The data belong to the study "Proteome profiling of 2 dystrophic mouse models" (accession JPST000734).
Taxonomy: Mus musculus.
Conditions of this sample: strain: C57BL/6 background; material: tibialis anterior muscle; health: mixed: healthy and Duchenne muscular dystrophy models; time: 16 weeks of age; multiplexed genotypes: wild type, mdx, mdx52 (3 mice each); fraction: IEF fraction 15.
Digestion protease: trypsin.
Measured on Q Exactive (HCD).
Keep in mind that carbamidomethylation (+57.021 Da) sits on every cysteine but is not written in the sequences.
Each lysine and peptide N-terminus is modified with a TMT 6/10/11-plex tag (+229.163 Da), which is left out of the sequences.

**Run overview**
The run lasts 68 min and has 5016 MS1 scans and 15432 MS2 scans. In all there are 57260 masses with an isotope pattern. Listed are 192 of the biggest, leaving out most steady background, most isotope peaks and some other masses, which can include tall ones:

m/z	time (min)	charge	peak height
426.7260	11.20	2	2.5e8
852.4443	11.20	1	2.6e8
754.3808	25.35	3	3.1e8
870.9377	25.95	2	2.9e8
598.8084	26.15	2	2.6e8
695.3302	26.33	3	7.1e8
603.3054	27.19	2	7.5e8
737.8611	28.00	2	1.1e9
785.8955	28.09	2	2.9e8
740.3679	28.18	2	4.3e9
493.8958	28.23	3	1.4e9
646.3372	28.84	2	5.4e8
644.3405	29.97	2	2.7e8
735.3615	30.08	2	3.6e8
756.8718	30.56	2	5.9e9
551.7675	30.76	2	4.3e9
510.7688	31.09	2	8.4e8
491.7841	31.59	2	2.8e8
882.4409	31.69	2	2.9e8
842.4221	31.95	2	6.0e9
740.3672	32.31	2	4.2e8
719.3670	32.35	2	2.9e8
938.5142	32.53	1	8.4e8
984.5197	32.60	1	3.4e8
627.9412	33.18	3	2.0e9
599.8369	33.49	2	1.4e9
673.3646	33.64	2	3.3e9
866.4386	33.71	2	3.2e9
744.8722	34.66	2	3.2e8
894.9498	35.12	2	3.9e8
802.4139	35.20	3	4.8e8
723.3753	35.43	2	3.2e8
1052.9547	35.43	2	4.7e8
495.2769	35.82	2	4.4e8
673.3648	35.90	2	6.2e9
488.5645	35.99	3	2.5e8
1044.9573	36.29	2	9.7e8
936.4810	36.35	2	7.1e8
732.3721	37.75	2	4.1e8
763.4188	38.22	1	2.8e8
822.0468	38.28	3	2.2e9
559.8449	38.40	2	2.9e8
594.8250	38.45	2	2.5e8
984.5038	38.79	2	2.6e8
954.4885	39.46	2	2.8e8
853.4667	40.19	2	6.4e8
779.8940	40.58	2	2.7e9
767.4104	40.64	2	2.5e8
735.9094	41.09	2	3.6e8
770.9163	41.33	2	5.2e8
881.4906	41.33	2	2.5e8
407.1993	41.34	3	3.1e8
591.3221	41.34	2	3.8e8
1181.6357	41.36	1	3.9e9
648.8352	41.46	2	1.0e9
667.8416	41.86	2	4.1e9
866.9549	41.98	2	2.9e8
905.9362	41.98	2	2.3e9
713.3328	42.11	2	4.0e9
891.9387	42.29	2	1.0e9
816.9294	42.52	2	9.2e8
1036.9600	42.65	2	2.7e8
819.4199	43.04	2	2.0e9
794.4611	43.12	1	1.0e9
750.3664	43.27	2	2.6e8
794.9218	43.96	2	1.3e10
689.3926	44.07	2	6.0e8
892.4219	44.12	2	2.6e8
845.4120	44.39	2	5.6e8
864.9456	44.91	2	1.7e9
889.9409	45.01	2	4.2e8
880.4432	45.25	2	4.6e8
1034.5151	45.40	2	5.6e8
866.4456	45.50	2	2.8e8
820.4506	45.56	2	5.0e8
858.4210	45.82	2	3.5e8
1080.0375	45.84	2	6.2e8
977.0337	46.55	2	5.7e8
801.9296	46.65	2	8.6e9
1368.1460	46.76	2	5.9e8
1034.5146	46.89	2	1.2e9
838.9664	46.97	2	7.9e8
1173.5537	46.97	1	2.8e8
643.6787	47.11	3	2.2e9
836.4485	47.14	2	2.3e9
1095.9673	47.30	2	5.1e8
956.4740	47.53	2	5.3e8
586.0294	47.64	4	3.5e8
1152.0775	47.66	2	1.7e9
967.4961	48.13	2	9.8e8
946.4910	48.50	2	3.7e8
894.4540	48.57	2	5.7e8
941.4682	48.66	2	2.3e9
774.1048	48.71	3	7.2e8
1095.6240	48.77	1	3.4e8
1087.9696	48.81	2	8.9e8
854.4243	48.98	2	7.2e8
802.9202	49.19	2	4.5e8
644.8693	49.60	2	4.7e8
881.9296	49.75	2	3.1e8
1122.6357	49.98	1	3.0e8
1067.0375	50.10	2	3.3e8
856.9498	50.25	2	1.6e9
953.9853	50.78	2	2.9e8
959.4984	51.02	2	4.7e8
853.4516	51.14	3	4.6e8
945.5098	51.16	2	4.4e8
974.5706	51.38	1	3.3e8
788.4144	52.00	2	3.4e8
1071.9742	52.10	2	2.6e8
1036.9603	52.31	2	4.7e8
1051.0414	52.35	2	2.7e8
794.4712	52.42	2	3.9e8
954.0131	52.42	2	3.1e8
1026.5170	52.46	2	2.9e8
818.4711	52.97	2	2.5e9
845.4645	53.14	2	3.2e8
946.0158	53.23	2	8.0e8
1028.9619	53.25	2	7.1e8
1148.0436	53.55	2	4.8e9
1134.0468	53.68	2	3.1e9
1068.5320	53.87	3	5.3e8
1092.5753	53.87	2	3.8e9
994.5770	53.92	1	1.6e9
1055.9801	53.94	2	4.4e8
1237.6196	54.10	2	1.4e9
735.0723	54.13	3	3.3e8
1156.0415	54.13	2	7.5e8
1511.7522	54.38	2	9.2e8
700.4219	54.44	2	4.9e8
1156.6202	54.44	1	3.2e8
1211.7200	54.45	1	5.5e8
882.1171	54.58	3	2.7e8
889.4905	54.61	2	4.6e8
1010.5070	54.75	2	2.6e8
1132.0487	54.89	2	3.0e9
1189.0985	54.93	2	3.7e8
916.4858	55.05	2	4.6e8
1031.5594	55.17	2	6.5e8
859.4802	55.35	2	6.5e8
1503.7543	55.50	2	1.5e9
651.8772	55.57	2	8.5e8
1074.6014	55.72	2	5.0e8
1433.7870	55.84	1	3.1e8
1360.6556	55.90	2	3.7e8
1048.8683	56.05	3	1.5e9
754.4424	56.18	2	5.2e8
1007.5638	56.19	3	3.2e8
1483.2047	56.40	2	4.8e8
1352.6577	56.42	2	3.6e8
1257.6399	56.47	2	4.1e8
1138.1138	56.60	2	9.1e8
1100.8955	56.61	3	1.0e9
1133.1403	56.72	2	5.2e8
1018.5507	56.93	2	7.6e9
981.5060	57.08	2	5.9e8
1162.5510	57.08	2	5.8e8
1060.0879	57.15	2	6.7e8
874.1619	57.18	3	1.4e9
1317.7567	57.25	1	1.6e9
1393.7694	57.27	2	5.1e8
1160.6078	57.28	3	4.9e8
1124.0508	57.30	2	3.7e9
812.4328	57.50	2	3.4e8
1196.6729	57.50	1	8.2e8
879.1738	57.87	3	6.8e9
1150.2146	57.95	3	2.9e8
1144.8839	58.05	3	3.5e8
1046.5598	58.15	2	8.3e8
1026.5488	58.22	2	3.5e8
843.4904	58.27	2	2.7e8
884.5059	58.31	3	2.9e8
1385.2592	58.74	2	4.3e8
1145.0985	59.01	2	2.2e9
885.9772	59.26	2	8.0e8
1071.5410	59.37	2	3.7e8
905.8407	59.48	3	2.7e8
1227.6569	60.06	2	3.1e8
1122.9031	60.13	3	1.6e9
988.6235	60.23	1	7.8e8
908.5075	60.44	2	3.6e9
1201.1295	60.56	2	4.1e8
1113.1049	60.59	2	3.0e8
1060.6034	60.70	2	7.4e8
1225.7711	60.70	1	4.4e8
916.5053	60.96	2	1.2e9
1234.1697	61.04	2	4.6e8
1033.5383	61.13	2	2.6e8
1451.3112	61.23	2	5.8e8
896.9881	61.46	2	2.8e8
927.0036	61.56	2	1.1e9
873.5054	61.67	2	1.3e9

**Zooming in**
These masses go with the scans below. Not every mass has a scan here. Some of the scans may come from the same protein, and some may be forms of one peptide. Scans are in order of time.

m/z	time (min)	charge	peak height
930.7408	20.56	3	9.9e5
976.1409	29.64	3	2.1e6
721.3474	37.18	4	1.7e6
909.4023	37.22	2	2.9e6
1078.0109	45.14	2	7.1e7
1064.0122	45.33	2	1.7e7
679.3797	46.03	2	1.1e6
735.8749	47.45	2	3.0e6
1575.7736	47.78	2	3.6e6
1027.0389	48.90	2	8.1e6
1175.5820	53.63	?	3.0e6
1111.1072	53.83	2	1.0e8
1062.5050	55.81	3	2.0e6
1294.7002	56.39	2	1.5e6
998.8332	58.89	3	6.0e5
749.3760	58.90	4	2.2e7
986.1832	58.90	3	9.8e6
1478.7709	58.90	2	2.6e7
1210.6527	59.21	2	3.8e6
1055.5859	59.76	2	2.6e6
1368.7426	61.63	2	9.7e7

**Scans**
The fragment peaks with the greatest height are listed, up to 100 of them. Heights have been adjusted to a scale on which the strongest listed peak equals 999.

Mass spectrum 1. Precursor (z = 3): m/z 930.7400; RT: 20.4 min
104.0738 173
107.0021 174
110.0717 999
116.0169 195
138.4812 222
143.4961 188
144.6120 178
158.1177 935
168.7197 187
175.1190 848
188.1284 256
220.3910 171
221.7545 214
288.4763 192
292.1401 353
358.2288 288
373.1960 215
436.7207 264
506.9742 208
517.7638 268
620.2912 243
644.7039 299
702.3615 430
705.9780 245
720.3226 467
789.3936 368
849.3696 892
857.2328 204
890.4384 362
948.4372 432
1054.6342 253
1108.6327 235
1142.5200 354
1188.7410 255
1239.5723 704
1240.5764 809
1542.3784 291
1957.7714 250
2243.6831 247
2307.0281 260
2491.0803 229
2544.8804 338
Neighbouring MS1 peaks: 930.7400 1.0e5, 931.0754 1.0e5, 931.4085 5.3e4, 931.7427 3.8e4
Identified fragments: Imm-H = 110.07, y1 = 175.12, internal PGH = 292.14, b1 = 358.23, y11(2+) = 620.29, b4 = 702.36, y6 = 720.32, b5 = 789.39, y7 = 849.37, b6 = 890.44, y8 = 948.44, y10 = 1142.52, y11 = 1239.57, y11 M+1 = 1240.58
First choice: QTENSTEDADCAPGHVEQNTSDR
Reliability: 0.90

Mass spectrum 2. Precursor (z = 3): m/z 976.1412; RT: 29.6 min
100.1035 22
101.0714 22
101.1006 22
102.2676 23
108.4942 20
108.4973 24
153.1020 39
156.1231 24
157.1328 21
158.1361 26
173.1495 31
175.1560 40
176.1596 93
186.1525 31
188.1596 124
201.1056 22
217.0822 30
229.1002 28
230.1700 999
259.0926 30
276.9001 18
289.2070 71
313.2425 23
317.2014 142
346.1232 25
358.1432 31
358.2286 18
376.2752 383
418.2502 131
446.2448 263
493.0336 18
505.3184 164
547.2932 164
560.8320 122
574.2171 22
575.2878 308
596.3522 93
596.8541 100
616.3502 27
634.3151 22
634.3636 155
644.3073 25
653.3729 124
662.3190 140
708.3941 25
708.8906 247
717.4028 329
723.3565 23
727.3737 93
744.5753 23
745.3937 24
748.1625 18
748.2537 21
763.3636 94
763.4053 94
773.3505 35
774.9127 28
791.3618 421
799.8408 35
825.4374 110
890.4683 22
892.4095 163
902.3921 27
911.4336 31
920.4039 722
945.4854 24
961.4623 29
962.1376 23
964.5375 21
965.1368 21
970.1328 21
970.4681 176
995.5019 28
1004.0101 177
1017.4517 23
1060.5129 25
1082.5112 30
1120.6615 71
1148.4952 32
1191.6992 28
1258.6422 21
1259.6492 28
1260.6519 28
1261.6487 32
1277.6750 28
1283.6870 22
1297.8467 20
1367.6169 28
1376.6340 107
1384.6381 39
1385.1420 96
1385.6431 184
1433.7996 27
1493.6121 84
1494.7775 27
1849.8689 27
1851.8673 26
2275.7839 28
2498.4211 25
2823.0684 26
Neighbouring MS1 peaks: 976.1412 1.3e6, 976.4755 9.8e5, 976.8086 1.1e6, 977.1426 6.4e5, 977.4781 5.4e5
Identified fragments: Imm-Q = 101.07, internal PM-CO = 201.11, internal ES = 217.08, internal PM = 229.10, intact tag = 230.17, internal EE = 259.09, a1 = 289.21, b1 = 317.20, internal EES = 346.12, internal EPM = 358.14, y1 = 376.28, a2 = 418.25, b2 = 446.24, y2 = 505.32, a3 = 547.29, y5(2+) = 560.83, internal PMETD = 574.22, b3 = 575.29, y6(2+) = 596.35, y6(2+) M+1 = 596.85, y3-H2O = 616.35, y3 = 634.36, b4-H2O = 644.31, y7(2+) = 653.37, b4 = 662.32, y8-H2O(2+) = 708.39, y8-NH3(2+) = 708.89, y8(2+) = 717.40, y4-H2O = 745.39, a5 = 763.36, y4 = 763.41, b5-H2O = 773.35, y9(2+) = 774.91, b5 = 791.36, y10(2+) = 825.44, a6 = 892.41, b6-H2O = 902.39, b6 = 920.40, prec-H2O(3+) = 970.13, prec-NH3(3+) = 970.47, y13-NH3(2+) = 995.50, y13(2+) = 1004.01, b7 = 1017.45, b15(2+) = 1082.51, y5 = 1120.66, b8 = 1148.50, y6 = 1191.70, y8 = 1433.80, b11 = 1493.61
First choice: SEESEEPMETDQNAKEEEK
Reliability: 0.99

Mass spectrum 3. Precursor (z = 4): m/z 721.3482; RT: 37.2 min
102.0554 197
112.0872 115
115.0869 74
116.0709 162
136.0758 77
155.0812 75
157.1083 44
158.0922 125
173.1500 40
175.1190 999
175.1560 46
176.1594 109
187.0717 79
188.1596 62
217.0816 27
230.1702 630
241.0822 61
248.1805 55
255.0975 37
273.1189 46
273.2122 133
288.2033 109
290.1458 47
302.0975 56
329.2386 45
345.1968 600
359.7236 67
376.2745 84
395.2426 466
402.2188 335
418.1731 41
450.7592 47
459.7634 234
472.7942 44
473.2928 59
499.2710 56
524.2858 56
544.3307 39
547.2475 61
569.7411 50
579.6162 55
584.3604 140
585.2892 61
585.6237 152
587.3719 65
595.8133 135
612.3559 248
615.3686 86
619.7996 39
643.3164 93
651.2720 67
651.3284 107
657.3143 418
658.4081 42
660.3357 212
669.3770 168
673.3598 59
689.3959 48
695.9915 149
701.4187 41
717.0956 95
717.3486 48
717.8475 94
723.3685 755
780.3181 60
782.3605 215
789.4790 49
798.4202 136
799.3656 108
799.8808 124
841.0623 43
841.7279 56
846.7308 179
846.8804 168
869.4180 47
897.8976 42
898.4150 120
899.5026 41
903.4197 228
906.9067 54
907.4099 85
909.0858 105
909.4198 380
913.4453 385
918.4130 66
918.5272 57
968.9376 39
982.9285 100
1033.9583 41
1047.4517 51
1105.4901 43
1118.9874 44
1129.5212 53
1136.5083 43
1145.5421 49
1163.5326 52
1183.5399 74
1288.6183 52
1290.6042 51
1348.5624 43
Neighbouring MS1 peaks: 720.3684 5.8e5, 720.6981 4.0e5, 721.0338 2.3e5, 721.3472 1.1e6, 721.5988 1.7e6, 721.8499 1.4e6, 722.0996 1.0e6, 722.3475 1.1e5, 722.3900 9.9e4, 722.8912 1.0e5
Identified fragments: Imm-E = 102.06, Imm-R-NH3 = 112.09, Imm-Y = 136.08, internal GP = 155.08, y1-H2O = 157.11, y1-NH3 = 158.09, y1 = 175.12, internal GE = 187.07, internal SE = 217.08, intact tag = 230.17, y2-NH3 = 273.12, y2 = 290.15, internal GED = 302.10, b1 = 345.20, y4(2+) = 359.72, y5(2+) = 395.24, b2 = 402.22, y6-H2O(2+) = 450.76, y6(2+) = 459.76, internal KD = 473.29, b3 = 499.27, y7(2+) = 524.29, internal AKD = 544.33, a4 = 584.36, y12(3+) = 585.29, y8(2+) = 595.81, b4 = 612.36, internal AAKD = 615.37, b10(2+) = 643.32, y9-H2O(2+) = 651.33, y14(3+) = 657.31, y9(2+) = 660.34, b5 = 669.38, y4-NH3 = 701.42, prec-NH3(4+) = 717.10, prec-NH3(4+) M+1 = 717.35, y10(2+) = 717.85, b12(2+) = 782.36, y5 = 789.48, b6 = 798.42, y20(3+) = 846.73, b13(2+) = 846.88, b20(3+) = 903.42, b7 = 913.45, b14(2+) = 918.41, y6 = 918.53, b15(2+) = 982.93, b16(2+) = 1047.45, b9 = 1129.52, y18-H2O(2+) = 1183.54
First choice: DGPLGEDSERYDEE[Methyl]EEAAKDR
Reliability: 0.85

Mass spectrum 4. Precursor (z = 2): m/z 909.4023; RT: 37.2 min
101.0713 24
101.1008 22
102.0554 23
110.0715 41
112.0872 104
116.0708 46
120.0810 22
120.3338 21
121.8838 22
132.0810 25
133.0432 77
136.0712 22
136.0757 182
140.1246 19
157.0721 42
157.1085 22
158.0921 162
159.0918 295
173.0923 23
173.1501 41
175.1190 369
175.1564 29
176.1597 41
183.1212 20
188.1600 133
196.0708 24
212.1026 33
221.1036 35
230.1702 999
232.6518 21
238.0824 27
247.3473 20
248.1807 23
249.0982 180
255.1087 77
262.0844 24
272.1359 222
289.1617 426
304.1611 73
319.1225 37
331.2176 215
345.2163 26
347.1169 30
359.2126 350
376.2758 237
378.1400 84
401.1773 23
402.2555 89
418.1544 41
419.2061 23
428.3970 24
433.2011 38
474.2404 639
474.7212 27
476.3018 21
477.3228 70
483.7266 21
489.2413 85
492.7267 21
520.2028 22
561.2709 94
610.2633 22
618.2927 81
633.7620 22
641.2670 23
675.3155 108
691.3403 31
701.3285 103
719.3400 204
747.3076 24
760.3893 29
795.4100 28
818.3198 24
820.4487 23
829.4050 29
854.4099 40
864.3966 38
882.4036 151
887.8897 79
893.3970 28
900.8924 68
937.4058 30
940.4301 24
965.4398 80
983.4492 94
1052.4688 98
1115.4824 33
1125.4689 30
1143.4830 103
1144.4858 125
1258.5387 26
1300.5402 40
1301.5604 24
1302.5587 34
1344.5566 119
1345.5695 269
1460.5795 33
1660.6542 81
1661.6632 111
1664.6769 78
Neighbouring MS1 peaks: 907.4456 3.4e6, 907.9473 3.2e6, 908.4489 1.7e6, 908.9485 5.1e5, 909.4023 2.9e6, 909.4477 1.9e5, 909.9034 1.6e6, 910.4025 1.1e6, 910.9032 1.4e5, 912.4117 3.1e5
Identified fragments: Imm-E = 102.06, Imm-R-NH3 = 112.09, Imm-C(cam) = 133.04, Imm-Y = 136.08, y1-H2O = 157.11, y1-NH3 = 158.09, Imm-W = 159.09, y1 = 175.12, intact tag = 230.17, internal TC = 262.08, y2-NH3 = 272.14, y2 = 289.16, internal CW-CO = 319.12, a1 = 331.22, internal CW = 347.12, b1 = 359.21, y3-NH3 = 401.18, internal CWA = 418.15, b2 = 474.24, y4 = 489.24, b3 = 561.27, b4 = 618.29, y5 = 675.32, b5-H2O = 701.33, b5 = 719.34, y6-NH3 = 818.32, a6 = 854.41, b6-H2O = 864.40, b6 = 882.40, prec-NH3(2+) = 900.89, b7-H2O = 965.44, b7 = 983.45, a8 = 1115.48, b8-H2O = 1125.47, b8 = 1143.48, b8 M+1 = 1144.49, y11 = 1344.56
First choice: EDSGTYTCWAENR
Reliability: 0.99

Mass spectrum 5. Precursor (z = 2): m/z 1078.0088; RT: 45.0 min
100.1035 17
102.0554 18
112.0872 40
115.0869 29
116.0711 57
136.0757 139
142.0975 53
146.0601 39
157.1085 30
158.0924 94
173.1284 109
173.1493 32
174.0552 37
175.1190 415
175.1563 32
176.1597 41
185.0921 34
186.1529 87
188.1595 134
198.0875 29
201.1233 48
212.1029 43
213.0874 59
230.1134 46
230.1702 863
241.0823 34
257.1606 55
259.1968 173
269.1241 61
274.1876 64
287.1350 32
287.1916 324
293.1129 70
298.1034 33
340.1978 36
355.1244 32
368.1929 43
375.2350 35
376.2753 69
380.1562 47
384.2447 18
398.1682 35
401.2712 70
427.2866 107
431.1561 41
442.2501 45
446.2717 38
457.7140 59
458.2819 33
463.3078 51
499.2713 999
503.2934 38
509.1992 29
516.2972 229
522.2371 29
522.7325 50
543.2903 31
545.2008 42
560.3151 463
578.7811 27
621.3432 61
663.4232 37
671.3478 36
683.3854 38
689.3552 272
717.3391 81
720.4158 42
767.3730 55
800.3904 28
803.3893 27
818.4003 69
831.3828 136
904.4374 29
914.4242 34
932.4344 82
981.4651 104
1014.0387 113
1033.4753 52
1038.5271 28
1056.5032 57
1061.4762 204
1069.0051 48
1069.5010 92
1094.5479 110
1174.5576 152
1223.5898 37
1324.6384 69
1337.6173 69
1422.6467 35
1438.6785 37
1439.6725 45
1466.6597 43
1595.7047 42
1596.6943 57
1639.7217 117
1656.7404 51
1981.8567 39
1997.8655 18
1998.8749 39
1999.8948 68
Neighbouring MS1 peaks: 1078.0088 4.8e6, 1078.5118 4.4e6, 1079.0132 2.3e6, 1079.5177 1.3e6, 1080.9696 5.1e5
Identified fragments: Imm-E = 102.06, Imm-R-NH3 = 112.09, Imm-Y = 136.08, y1-H2O = 157.11, y1-NH3 = 158.09, internal TV-CO = 173.13, y1 = 175.12, internal PD-CO = 185.09, internal TV = 201.12, internal GAT-H2O = 212.10, internal PD = 213.09, internal GAT = 230.11, intact tag = 230.17, y2-NH3 = 257.16, a1 = 259.20, y2 = 274.19, internal GGAT = 287.14, b1 = 287.19, internal YE = 293.11, y3 = 375.24, b2 = 384.24, internal PDW[Dioxidation] = 431.16, y4 = 446.27, b3 = 499.27, y5 = 503.29, y6-NH3 = 543.29, internal PDW[Dioxidation]N = 545.20, y6 = 560.32, y7-H2O = 671.35, y7 = 689.36, b4 = 717.34, y8-H2O = 800.39, a5 = 803.39, y8 = 818.40, b5 = 831.38, a6 = 904.44, b6-H2O = 914.42, b6 = 932.43, y9 = 981.47, a7 = 1033.48, b7 = 1061.48, prec-H2O(2+) = 1069.01, prec-NH3(2+) = 1069.50, y10 = 1094.55, b8 = 1174.56, y11 = 1223.59, y12 = 1324.64, b9 = 1337.62, y13 = 1438.68, y13 M+1 = 1439.67, b10 = 1466.66, b11 = 1595.70, b11 M+1 = 1596.69, y14-NH3 = 1639.72, y14 = 1656.74
First choice: GPDW[Dioxidation]NTELYEEGGATVR
Reliability: 0.90

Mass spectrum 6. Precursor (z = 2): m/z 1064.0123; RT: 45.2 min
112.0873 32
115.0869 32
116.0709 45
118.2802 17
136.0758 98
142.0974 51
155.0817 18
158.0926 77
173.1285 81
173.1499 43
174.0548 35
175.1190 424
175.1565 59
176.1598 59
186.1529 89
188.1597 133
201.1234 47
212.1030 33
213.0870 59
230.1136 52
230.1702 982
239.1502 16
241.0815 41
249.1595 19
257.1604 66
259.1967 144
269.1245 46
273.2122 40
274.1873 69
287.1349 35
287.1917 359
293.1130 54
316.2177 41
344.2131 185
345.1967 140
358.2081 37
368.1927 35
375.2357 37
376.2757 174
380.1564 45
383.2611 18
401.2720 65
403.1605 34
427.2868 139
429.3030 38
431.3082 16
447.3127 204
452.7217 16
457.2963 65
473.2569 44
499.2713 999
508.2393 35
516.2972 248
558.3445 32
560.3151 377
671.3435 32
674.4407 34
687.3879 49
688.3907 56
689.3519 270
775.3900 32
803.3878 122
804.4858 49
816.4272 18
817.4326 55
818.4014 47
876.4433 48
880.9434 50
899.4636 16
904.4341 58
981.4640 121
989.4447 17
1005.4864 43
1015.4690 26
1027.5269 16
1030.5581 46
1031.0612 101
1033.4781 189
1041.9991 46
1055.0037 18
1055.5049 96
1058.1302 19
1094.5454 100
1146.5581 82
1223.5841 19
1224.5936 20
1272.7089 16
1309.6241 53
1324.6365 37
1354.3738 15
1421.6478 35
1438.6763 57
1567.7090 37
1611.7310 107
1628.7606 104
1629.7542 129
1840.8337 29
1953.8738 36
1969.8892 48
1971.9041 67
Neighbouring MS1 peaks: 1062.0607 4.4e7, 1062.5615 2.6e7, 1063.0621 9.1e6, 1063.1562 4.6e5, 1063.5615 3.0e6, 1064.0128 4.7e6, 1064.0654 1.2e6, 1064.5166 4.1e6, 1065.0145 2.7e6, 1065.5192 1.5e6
Relative to scan 5, the neutral mass is about 27.99 Da lighter. Shared peaks include scan 5's y2, y3, y6, y8, y9, y10, y11 and y12. Moved by the same mass: that scan's b4 to 689.35, b5 to 803.39, b6 to 904.43, b7 to 1033.48, b8 to 1146.56.
Identified fragments: Imm-R-NH3 = 112.09, Imm-Y = 136.08, y1-NH3 = 158.09, internal TV-CO = 173.13, y1 = 175.12, internal TV = 201.12, internal GAT-H2O = 212.10, internal PD = 213.09, internal GAT = 230.11, intact tag = 230.17, y2-NH3 = 257.16, a1 = 259.20, y2 = 274.19, internal GGAT = 287.13, b1 = 287.19, internal YE = 293.11, y3-NH3 = 358.21, y3 = 375.24, internal PDW[Trp->Kynurenin] = 403.16, b3 = 499.27, y6 = 560.32, b4 = 689.35, a5 = 775.39, b5 = 803.39, y8 = 818.40, a6 = 876.44, b6 = 904.43, y9 = 981.46, a7 = 1005.49, b7-H2O = 1015.47, b7 = 1033.48, prec-H2O(2+) = 1055.00, prec-NH3(2+) = 1055.50, y10 = 1094.55, b8 = 1146.56, y11 = 1223.58, y11 M+1 = 1224.59, b9 = 1309.62, y12 = 1324.64, b10-NH3 = 1421.65, b10 = 1438.68, b11 = 1567.71, y14-NH3 = 1611.73, y14 = 1628.76, y14 M+1 = 1629.75, y16 = 1840.83
First choice: GPDW[Trp->Kynurenin]NTELYEEGGATVR
Reliability: 0.90

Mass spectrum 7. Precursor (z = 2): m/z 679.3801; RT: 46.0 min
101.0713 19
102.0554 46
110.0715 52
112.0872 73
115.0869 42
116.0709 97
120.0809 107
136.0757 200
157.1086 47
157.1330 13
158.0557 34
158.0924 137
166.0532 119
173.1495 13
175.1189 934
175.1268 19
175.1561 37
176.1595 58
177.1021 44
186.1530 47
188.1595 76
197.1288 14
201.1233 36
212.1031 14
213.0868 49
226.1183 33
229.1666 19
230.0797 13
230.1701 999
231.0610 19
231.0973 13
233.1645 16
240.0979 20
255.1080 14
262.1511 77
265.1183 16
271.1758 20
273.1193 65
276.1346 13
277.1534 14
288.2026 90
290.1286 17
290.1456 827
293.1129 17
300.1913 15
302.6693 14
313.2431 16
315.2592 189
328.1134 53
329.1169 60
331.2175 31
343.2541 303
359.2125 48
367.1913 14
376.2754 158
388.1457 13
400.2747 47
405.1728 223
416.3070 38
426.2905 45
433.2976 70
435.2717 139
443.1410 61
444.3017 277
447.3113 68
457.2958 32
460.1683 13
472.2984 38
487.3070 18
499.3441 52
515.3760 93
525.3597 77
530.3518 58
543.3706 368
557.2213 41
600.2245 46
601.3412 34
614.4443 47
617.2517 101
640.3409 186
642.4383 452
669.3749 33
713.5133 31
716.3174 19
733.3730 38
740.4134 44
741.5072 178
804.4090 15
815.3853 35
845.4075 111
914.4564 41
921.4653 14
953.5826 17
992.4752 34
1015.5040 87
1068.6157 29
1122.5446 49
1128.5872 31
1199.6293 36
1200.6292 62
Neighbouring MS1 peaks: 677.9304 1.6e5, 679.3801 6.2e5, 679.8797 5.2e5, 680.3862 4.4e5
Identified fragments: Imm-R-NH3 = 112.09, y1-H2O = 157.11, y1-NH3 = 158.09, y1 = 175.12, internal VP = 197.13, internal TV = 201.12, internal PD = 213.09, intact tag = 230.17, internal DD = 231.06, y2-NH3 = 273.12, y2 = 290.15, internal TVV = 300.19, a1 = 315.26, internal PDD = 328.11, b1 = 343.25, y3-NH3 = 388.15, y3 = 405.17, a2 = 416.31, b2-H2O = 426.29, internal PDDD = 443.14, b2 = 444.30, a3 = 515.38, b3-H2O = 525.36, b3 = 543.37, y5-NH3 = 600.22, a4 = 614.44, y5 = 617.25, b4 = 642.44, a5 = 713.51, y6 = 716.32, b5 = 741.51, y7 = 815.39, y8 = 914.46, b7 = 953.58, y9 = 1015.50, b8 = 1068.62
First choice: LTVVVPDDDR
Reliability: 0.99

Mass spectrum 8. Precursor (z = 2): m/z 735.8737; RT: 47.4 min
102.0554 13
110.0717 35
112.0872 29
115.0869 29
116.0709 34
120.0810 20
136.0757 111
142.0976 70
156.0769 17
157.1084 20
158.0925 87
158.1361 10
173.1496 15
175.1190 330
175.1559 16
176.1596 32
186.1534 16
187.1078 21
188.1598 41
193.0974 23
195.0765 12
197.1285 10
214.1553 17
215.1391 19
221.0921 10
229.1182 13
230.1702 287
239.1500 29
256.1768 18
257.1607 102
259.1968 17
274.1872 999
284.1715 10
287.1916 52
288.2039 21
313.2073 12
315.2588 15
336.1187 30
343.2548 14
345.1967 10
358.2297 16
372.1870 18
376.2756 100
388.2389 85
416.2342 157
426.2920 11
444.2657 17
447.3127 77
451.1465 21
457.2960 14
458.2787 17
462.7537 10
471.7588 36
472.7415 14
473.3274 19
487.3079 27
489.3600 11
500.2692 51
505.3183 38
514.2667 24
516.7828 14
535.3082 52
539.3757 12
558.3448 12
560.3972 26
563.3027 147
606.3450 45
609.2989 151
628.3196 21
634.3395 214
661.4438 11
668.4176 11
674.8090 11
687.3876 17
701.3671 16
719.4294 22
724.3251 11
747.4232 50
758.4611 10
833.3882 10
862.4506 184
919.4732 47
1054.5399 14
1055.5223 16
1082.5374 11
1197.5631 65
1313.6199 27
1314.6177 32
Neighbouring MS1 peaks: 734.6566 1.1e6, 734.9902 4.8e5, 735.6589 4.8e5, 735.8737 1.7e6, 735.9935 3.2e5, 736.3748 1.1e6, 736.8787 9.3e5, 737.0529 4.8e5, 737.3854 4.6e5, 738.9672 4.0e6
Identified fragments: Imm-E = 102.06, Imm-R-NH3 = 112.09, Imm-F = 120.08, Imm-Y = 136.08, y1-H2O = 157.11, y1-NH3 = 158.09, y1 = 175.12, internal GY-CO = 193.10, internal GY = 221.09, internal ID = 229.12, intact tag = 230.17, y2-H2O = 256.18, y2-NH3 = 257.16, a1 = 259.20, y2 = 274.19, b1 = 287.19, internal DGY = 336.12, y3-NH3 = 372.19, a2 = 388.24, b2 = 416.23, internal DGYD = 451.15, a3 = 535.31, b3 = 563.30, a4 = 606.35, y5 = 609.30, b4 = 634.34, a5 = 719.43, y6 = 724.33, b5 = 747.42, b6 = 862.45, b7 = 919.47, a8 = 1054.54, y9 = 1055.52, b8 = 1082.54, b9 = 1197.56
First choice: GEFAIDGYDVR
Reliability: 0.99

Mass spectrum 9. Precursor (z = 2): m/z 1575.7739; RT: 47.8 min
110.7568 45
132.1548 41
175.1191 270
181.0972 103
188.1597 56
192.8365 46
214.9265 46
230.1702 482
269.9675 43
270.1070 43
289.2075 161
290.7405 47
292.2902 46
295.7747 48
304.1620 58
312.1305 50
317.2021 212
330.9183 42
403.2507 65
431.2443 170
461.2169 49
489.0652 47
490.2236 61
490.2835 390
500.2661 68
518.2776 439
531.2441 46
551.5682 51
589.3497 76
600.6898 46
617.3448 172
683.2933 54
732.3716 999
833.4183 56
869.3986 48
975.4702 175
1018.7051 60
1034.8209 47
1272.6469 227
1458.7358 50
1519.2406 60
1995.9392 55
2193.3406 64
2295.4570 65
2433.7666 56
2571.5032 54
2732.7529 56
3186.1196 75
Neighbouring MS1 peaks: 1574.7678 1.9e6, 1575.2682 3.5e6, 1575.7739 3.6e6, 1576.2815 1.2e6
Identified fragments: y1 = 175.12, intact tag = 230.17, a1 = 289.21, y2 = 304.16, b1 = 317.20, a2 = 403.25, b2 = 431.24, y4 = 490.22, a3 = 490.28, b3-H2O = 500.27, b3 = 518.28, a4 = 589.35, b4 = 617.34, b5 = 732.37, b6 = 833.42, y9 = 975.47, y12 = 1272.65
First choice: SNSVDTGPSSSLSTPTEPLSPTSSLGEER at M+2
Reliability: 0.90

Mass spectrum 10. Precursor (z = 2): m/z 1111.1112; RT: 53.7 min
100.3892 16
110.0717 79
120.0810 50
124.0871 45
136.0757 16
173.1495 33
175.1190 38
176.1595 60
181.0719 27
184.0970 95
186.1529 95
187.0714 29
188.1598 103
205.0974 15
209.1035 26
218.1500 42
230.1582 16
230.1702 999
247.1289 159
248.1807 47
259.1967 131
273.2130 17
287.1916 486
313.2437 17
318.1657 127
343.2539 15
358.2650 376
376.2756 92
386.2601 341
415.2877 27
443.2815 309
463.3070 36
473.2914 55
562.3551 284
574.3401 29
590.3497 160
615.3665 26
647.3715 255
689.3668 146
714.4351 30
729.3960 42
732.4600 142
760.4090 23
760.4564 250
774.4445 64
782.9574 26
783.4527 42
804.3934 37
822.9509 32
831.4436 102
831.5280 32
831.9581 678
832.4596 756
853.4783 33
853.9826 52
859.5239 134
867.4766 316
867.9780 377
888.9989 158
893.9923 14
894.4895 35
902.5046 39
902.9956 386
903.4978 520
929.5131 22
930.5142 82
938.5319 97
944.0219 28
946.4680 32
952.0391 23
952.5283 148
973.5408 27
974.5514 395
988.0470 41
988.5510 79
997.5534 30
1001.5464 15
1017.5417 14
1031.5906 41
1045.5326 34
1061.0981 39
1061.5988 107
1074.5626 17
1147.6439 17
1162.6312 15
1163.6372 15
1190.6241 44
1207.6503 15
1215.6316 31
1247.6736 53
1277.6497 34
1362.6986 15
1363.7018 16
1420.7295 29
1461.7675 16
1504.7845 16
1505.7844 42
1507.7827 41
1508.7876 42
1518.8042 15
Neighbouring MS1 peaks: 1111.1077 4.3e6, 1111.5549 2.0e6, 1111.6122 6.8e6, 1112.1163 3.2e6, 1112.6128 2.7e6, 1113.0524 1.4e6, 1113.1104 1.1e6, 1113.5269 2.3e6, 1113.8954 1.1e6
Identified fragments: none
First choice: none found

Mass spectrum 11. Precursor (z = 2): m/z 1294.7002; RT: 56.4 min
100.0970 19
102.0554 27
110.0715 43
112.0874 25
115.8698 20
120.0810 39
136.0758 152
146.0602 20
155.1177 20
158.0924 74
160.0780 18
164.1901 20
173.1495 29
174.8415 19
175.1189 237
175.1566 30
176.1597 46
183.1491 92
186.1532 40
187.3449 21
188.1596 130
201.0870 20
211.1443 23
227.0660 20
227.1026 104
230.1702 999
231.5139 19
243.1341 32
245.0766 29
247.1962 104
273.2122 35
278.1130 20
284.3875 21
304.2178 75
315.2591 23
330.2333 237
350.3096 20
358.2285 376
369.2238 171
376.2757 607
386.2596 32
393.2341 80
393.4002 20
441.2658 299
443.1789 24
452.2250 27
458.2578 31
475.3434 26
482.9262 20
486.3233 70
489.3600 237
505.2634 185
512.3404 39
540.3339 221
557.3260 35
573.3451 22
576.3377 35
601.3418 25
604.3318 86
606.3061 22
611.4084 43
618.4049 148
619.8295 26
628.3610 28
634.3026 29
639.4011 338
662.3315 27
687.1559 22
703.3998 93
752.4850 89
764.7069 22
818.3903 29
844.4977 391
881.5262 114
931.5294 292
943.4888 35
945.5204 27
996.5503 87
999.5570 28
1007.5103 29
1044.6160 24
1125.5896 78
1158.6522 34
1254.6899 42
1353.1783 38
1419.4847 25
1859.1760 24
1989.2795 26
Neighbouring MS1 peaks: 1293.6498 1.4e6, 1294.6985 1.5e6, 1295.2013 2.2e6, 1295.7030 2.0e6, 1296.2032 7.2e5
Identified fragments: Imm-E = 102.06, intact tag = 230.17, a1 = 330.23, b1 = 358.23, y1 = 376.28, b2-CH4SO = 441.27, internal SPEE = 443.18, y2 = 489.36, b2 = 505.26, b3-CH4SO = 540.33, a3 = 576.34, b3 = 604.33, y3 = 618.40, b4-CH4SO = 639.40, b4 = 703.40, b5-CH4SO = 752.49, y5 = 844.50, b6-CH4SO = 881.53, y6 = 931.53, b6 = 945.52, b7-CH4SO = 996.55, y7 = 1044.62, y8 = 1158.65
First choice: QM[Oxidation]VVLEDELQNISPEELK
Reliability: 0.99

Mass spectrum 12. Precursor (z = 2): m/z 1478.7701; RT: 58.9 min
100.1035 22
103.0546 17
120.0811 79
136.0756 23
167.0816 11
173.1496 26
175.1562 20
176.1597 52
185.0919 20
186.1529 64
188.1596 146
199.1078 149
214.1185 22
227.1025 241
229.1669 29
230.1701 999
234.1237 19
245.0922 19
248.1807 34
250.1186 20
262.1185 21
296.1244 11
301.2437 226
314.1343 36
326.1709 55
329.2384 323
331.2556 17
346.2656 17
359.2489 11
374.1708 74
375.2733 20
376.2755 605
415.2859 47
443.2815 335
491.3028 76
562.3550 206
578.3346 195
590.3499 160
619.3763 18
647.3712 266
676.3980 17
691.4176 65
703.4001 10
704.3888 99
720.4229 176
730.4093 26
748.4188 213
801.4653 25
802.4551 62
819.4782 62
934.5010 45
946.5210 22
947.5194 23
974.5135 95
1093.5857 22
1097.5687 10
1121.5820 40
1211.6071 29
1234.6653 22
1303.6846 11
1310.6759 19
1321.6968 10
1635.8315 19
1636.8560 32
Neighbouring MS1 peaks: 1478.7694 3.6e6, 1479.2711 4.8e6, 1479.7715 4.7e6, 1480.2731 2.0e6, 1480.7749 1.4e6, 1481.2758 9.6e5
Identified fragments: Imm-F = 120.08, Imm-Y = 136.08, internal SP-H2O = 167.08, internal SP = 185.09, internal TP = 199.11, internal VN = 214.12, internal PE = 227.10, intact tag = 230.17, internal NF-CO = 234.12, internal NF = 262.12, internal SPE-H2O = 296.12, a1 = 301.24, internal SPE = 314.13, internal PEV = 326.17, b1 = 329.24, y1-NH3 = 359.25, internal PEF = 374.17, y1 = 376.28, a2 = 415.29, b2 = 443.28, y2 = 491.30, a3 = 562.36, y3 = 578.33, b3 = 590.35, a4 = 619.38, b4 = 647.37, y4 = 691.42, a5 = 720.42, b5-H2O = 730.41, b5 = 748.42, y5-H2O = 801.47, y5-NH3 = 802.46, y5 = 819.48, y6 = 934.50, a7 = 946.52, a7 M+1 = 947.52, b7 = 974.51, a8 = 1093.59, y7 = 1097.57, b8 = 1121.58, y8 = 1211.61, b9 = 1234.67, b10-H2O = 1303.68, y9 = 1310.68, b10 = 1321.70, y12 = 1635.83
First choice: VNFGTPEFLSPEVVNYDQISDK
Reliability: 0.99

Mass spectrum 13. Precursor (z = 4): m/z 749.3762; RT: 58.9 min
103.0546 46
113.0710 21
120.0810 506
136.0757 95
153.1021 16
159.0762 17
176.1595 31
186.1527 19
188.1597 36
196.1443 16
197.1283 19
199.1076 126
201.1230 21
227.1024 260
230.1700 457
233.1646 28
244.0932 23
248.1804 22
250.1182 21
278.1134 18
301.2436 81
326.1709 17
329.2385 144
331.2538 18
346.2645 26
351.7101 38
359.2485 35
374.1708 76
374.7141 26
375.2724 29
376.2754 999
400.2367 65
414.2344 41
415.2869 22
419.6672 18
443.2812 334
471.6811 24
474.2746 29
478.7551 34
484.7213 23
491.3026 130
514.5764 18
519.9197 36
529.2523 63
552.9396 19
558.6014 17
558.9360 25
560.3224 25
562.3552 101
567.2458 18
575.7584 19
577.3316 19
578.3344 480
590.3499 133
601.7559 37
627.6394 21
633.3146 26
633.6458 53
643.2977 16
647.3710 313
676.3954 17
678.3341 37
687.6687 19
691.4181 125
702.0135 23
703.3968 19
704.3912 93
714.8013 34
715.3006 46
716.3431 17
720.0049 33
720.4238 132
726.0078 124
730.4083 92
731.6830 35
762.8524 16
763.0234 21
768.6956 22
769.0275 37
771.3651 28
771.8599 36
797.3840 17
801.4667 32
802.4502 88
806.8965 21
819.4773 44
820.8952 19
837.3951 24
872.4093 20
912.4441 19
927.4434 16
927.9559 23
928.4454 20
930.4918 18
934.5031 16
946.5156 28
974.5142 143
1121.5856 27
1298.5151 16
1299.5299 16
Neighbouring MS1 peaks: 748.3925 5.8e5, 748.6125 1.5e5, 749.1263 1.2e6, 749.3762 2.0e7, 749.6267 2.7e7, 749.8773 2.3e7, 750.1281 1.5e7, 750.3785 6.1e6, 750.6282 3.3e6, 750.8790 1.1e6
Compared with scan 12, this peptide measures about 37.95 Da heavier. Recurring here: scan 12's b4, b7, b8, y1, y2, y3, y4 and y5.
Identified fragments: Imm-F = 120.08, Imm-Y = 136.08, internal GT = 159.08, internal TP = 199.11, internal LS = 201.12, internal PE = 227.10, intact tag = 230.17, internal NY-CO = 250.12, internal NY = 278.11, a1 = 301.24, internal PEV = 326.17, b1 = 329.24, y1-NH3 = 359.25, internal PEF = 374.17, y1 = 376.28, a2 = 415.29, b2 = 443.28, y2-NH3 = 474.27, y2 = 491.30, y3-H2O = 560.32, a3 = 562.36, y3 = 578.33, b3 = 590.35, b4 = 647.37, y4 = 691.42, b5-H2O = 730.41, y5-H2O = 801.47, y5-NH3 = 802.45, y5 = 819.48, y12(2+) = 837.40, y14-H2O(2+) = 928.45, a7 = 946.52, b7 = 974.51, b8 = 1121.59
First choice: VNFGTPEFLSPEVVNYDQISDK with a calcium ion in place of two protons (+37.947 Da) (unlocalised)
Reliability: 0.90

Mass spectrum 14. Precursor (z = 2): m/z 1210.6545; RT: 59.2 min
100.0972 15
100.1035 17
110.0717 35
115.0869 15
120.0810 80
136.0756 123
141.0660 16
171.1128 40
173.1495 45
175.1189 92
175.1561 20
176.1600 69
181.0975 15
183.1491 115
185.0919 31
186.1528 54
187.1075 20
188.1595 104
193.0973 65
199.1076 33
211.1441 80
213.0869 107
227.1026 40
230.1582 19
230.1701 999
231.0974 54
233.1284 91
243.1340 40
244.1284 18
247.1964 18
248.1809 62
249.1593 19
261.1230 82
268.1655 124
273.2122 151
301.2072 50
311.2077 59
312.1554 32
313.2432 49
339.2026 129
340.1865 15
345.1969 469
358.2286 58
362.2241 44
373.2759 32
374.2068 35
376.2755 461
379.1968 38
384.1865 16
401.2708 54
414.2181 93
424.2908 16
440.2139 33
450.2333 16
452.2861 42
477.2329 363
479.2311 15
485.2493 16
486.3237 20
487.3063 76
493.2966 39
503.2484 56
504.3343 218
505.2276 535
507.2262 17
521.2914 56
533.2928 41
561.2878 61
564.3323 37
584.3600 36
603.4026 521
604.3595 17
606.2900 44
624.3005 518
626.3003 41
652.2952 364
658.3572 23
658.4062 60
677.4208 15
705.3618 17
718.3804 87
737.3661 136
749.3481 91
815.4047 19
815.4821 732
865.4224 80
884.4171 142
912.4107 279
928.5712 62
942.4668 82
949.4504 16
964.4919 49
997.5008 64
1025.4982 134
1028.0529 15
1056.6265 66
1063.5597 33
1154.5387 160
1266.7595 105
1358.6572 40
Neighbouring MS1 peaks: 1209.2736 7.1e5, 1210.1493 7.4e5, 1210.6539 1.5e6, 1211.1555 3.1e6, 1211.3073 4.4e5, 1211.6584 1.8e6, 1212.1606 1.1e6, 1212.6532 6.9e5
Identified fragments: Imm-F = 120.08, Imm-Y = 136.08, internal LG = 171.11, internal PL-CO = 183.15, internal PD-CO = 185.09, internal EP-CO = 199.11, internal PL = 211.14, internal PD = 213.09, internal EP = 227.10, intact tag = 230.17, internal PY-CO = 233.13, internal LE = 243.13, internal PY = 261.12, internal PLG = 268.17, internal PDV = 312.16, internal PLGA = 339.20, internal LEP = 340.19, b1 = 345.20, internal PYL = 374.21, y1 = 376.28, internal PDVQ = 440.21, internal PLGAI = 452.29, a2 = 477.23, y2-H2O = 486.32, y2-NH3 = 487.31, internal PYLE = 503.25, y2 = 504.33, b2 = 505.23, y3 = 603.40, a3 = 624.30, b3 = 652.30, b4 = 749.35, y5 = 815.48, a5 = 884.42, b5 = 912.41, y6 = 928.57, a6 = 997.50, b6 = 1025.50, y8 = 1056.63, b7 = 1154.54, y10 = 1266.76
First choice: DCFPYLEPLGAIPDVQK
Reliability: 0.99

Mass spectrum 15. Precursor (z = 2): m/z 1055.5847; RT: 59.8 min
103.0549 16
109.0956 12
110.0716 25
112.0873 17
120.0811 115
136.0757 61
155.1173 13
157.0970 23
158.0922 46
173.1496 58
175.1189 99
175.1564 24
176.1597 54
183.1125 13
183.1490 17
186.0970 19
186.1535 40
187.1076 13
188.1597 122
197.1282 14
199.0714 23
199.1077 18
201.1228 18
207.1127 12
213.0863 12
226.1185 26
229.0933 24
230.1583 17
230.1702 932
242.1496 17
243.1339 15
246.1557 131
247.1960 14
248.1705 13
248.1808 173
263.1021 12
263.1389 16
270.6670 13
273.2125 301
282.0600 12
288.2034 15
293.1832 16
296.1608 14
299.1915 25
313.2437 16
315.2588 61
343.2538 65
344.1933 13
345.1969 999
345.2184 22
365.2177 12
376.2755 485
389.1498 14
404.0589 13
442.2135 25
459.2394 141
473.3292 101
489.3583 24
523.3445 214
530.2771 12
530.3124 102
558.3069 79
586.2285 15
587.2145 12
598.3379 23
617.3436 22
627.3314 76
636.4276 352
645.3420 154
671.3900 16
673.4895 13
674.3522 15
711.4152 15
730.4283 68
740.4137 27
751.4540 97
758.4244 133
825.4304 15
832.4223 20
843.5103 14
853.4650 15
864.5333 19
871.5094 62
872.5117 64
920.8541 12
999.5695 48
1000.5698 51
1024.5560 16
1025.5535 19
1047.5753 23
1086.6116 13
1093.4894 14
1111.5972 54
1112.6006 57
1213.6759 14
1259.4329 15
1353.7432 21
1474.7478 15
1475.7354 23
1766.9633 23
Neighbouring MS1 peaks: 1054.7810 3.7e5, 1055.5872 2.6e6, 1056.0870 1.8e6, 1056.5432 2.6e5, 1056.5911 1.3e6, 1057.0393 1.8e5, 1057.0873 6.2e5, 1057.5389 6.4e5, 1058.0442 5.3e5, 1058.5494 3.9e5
Identified fragments: Imm-F = 120.08, internal SL-H2O = 183.11, internal VS = 187.11, internal SL = 201.12, intact tag = 230.17, internal LQ = 242.15, b1 = 345.20, y1 = 376.28, internal CID = 389.15, b2-NH3 = 442.21, b2 = 459.24, y2 = 523.34, a3 = 530.31, b3 = 558.31, a4 = 617.34, b4-H2O = 627.33, y3 = 636.43, b4 = 645.34, a5 = 730.43, b5-H2O = 740.41, y4 = 751.45, b5 = 758.42, a6 = 843.51, y5 = 864.53, b6 = 871.51, b6 M+1 = 872.51, b7 = 999.57, b7 M+1 = 1000.57, b8 = 1086.61, y7 = 1111.60, y7 M+1 = 1112.60, b11 = 1474.75
First choice: N[Deamidated]NVSLLQSCIDLFK
Reliability: 0.98

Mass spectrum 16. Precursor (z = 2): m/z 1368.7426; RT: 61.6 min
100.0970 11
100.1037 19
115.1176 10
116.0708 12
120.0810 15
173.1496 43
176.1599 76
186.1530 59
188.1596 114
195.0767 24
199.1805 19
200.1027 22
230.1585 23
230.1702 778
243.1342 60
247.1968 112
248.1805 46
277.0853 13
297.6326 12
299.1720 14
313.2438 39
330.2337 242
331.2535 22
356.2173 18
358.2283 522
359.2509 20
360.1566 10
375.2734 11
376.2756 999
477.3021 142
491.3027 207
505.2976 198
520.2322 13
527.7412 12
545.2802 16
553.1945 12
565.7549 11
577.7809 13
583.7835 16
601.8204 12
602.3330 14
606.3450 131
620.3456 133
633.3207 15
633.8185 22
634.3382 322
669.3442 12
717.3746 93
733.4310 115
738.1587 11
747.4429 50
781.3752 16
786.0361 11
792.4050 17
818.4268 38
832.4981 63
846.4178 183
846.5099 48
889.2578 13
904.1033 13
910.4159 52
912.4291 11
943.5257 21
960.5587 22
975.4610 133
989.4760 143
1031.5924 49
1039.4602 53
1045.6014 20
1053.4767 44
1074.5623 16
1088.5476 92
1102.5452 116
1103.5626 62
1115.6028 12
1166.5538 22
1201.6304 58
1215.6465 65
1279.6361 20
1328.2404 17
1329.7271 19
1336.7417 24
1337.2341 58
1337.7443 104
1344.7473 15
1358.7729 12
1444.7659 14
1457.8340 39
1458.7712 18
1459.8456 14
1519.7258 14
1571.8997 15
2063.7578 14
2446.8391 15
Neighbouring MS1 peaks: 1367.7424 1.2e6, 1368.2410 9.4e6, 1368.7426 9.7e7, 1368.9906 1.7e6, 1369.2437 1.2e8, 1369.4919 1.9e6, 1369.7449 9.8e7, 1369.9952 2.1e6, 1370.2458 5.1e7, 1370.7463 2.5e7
Identified fragments: Imm-F = 120.08, internal AQ = 200.10, intact tag = 230.17, internal LE = 243.13, internal EM[Oxidation] = 277.09, internal AQV = 299.17, a1 = 330.23, internal ILE = 356.22, b1 = 358.23, y1-NH3 = 359.25, y1 = 376.28, a2 = 477.30, y2 = 491.30, b2 = 505.30, internal FEM[Oxidation]E = 553.19, y3-H2O = 602.33, a3 = 606.35, y3 = 620.35, b3 = 634.34, b4-CH4SO = 717.37, y4 = 733.43, b4 = 781.38, y5 = 832.50, b5-CH4SO = 846.42, b5 = 910.42, y6-NH3 = 943.53, y6 = 960.56, b6-CH4SO = 989.48, y7 = 1031.59, b6 = 1053.48, b7 = 1166.55, b8-CH4SO = 1215.65, b8 = 1279.64, prec-CH4SO(2+) = 1336.74, prec-CH4SO(2+) M+1 = 1337.23, prec-CH4SO(2+) M+2 = 1337.74, y10 = 1344.75, y11 = 1457.83
First choice: QFEM[Oxidation]EE[Methyl]LILELAAQVLEDK
Reliability: 0.80

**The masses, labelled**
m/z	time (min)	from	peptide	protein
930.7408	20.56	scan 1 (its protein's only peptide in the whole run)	QTENSTEDADCAPGHVEQNTSDR	Pja2 (rests on one peptide)
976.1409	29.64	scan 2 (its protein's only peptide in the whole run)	SEESEEPMETDQNAKEEEK	Hspa4 (rests on one peptide)
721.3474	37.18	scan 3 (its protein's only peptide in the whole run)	DGPLGEDSERYDEE[Methyl]EEAAKDR	Gys1 (rests on one peptide)
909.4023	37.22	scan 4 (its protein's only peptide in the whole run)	EDSGTYTCWAENR	Hmcn2 (rests on one peptide)
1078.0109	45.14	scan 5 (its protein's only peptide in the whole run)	GPDW[Dioxidation]NTELYEEGGATVR	Phka1 (rests on one peptide)
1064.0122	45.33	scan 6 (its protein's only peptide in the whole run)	GPDW[Trp->Kynurenin]NTELYEEGGATVR	Phka1 (rests on one peptide)
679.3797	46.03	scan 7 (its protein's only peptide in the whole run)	LTVVVPDDDR	Tmem248 (rests on one peptide)
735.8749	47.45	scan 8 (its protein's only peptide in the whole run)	GEFAIDGYDVR	Skap2 (rests on one peptide)
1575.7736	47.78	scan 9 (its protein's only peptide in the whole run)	SNSVDTGPSSSLSTPTEPLSPTSSLGEER at M+2	Gys1 (rests on one peptide)
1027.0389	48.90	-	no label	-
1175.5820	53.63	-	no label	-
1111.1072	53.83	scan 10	no label	-
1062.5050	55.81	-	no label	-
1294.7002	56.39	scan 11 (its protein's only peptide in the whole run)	QM[Oxidation]VVLEDELQNISPEELK	Gmfg (rests on one peptide)
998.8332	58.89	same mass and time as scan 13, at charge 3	VNFGTPEFLSPEVVNYDQISDK with a calcium ion in place of two protons (+37.947 Da); the site is not settled	Mylk2
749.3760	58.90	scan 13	VNFGTPEFLSPEVVNYDQISDK and a calcium ion in place of two protons (+37.947 Da), position not fixed by the fragments	Mylk2
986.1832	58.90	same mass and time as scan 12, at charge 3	VNFGTPEFLSPEVVNYDQISDK	Mylk2
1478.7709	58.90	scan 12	VNFGTPEFLSPEVVNYDQISDK	Mylk2
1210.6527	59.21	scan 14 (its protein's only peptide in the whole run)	DCFPYLEPLGAIPDVQK	Plcl1 (rests on one peptide)
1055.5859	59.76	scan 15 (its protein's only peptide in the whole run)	N[Deamidated]NVSLLQSCIDLFK	Snx5 (rests on one peptide)
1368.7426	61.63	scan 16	QFEM[Oxidation]EE[Methyl]LILELAAQVLEDK (uncertain)	Casq1, if the peptide is right

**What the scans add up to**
- Scans 3 and 9: 2 peptides of Glycogen [starch] synthase, muscle (Gys1, Q9Z1E4). These scans cover residues 665-685 and 709-737 of its 738 residues.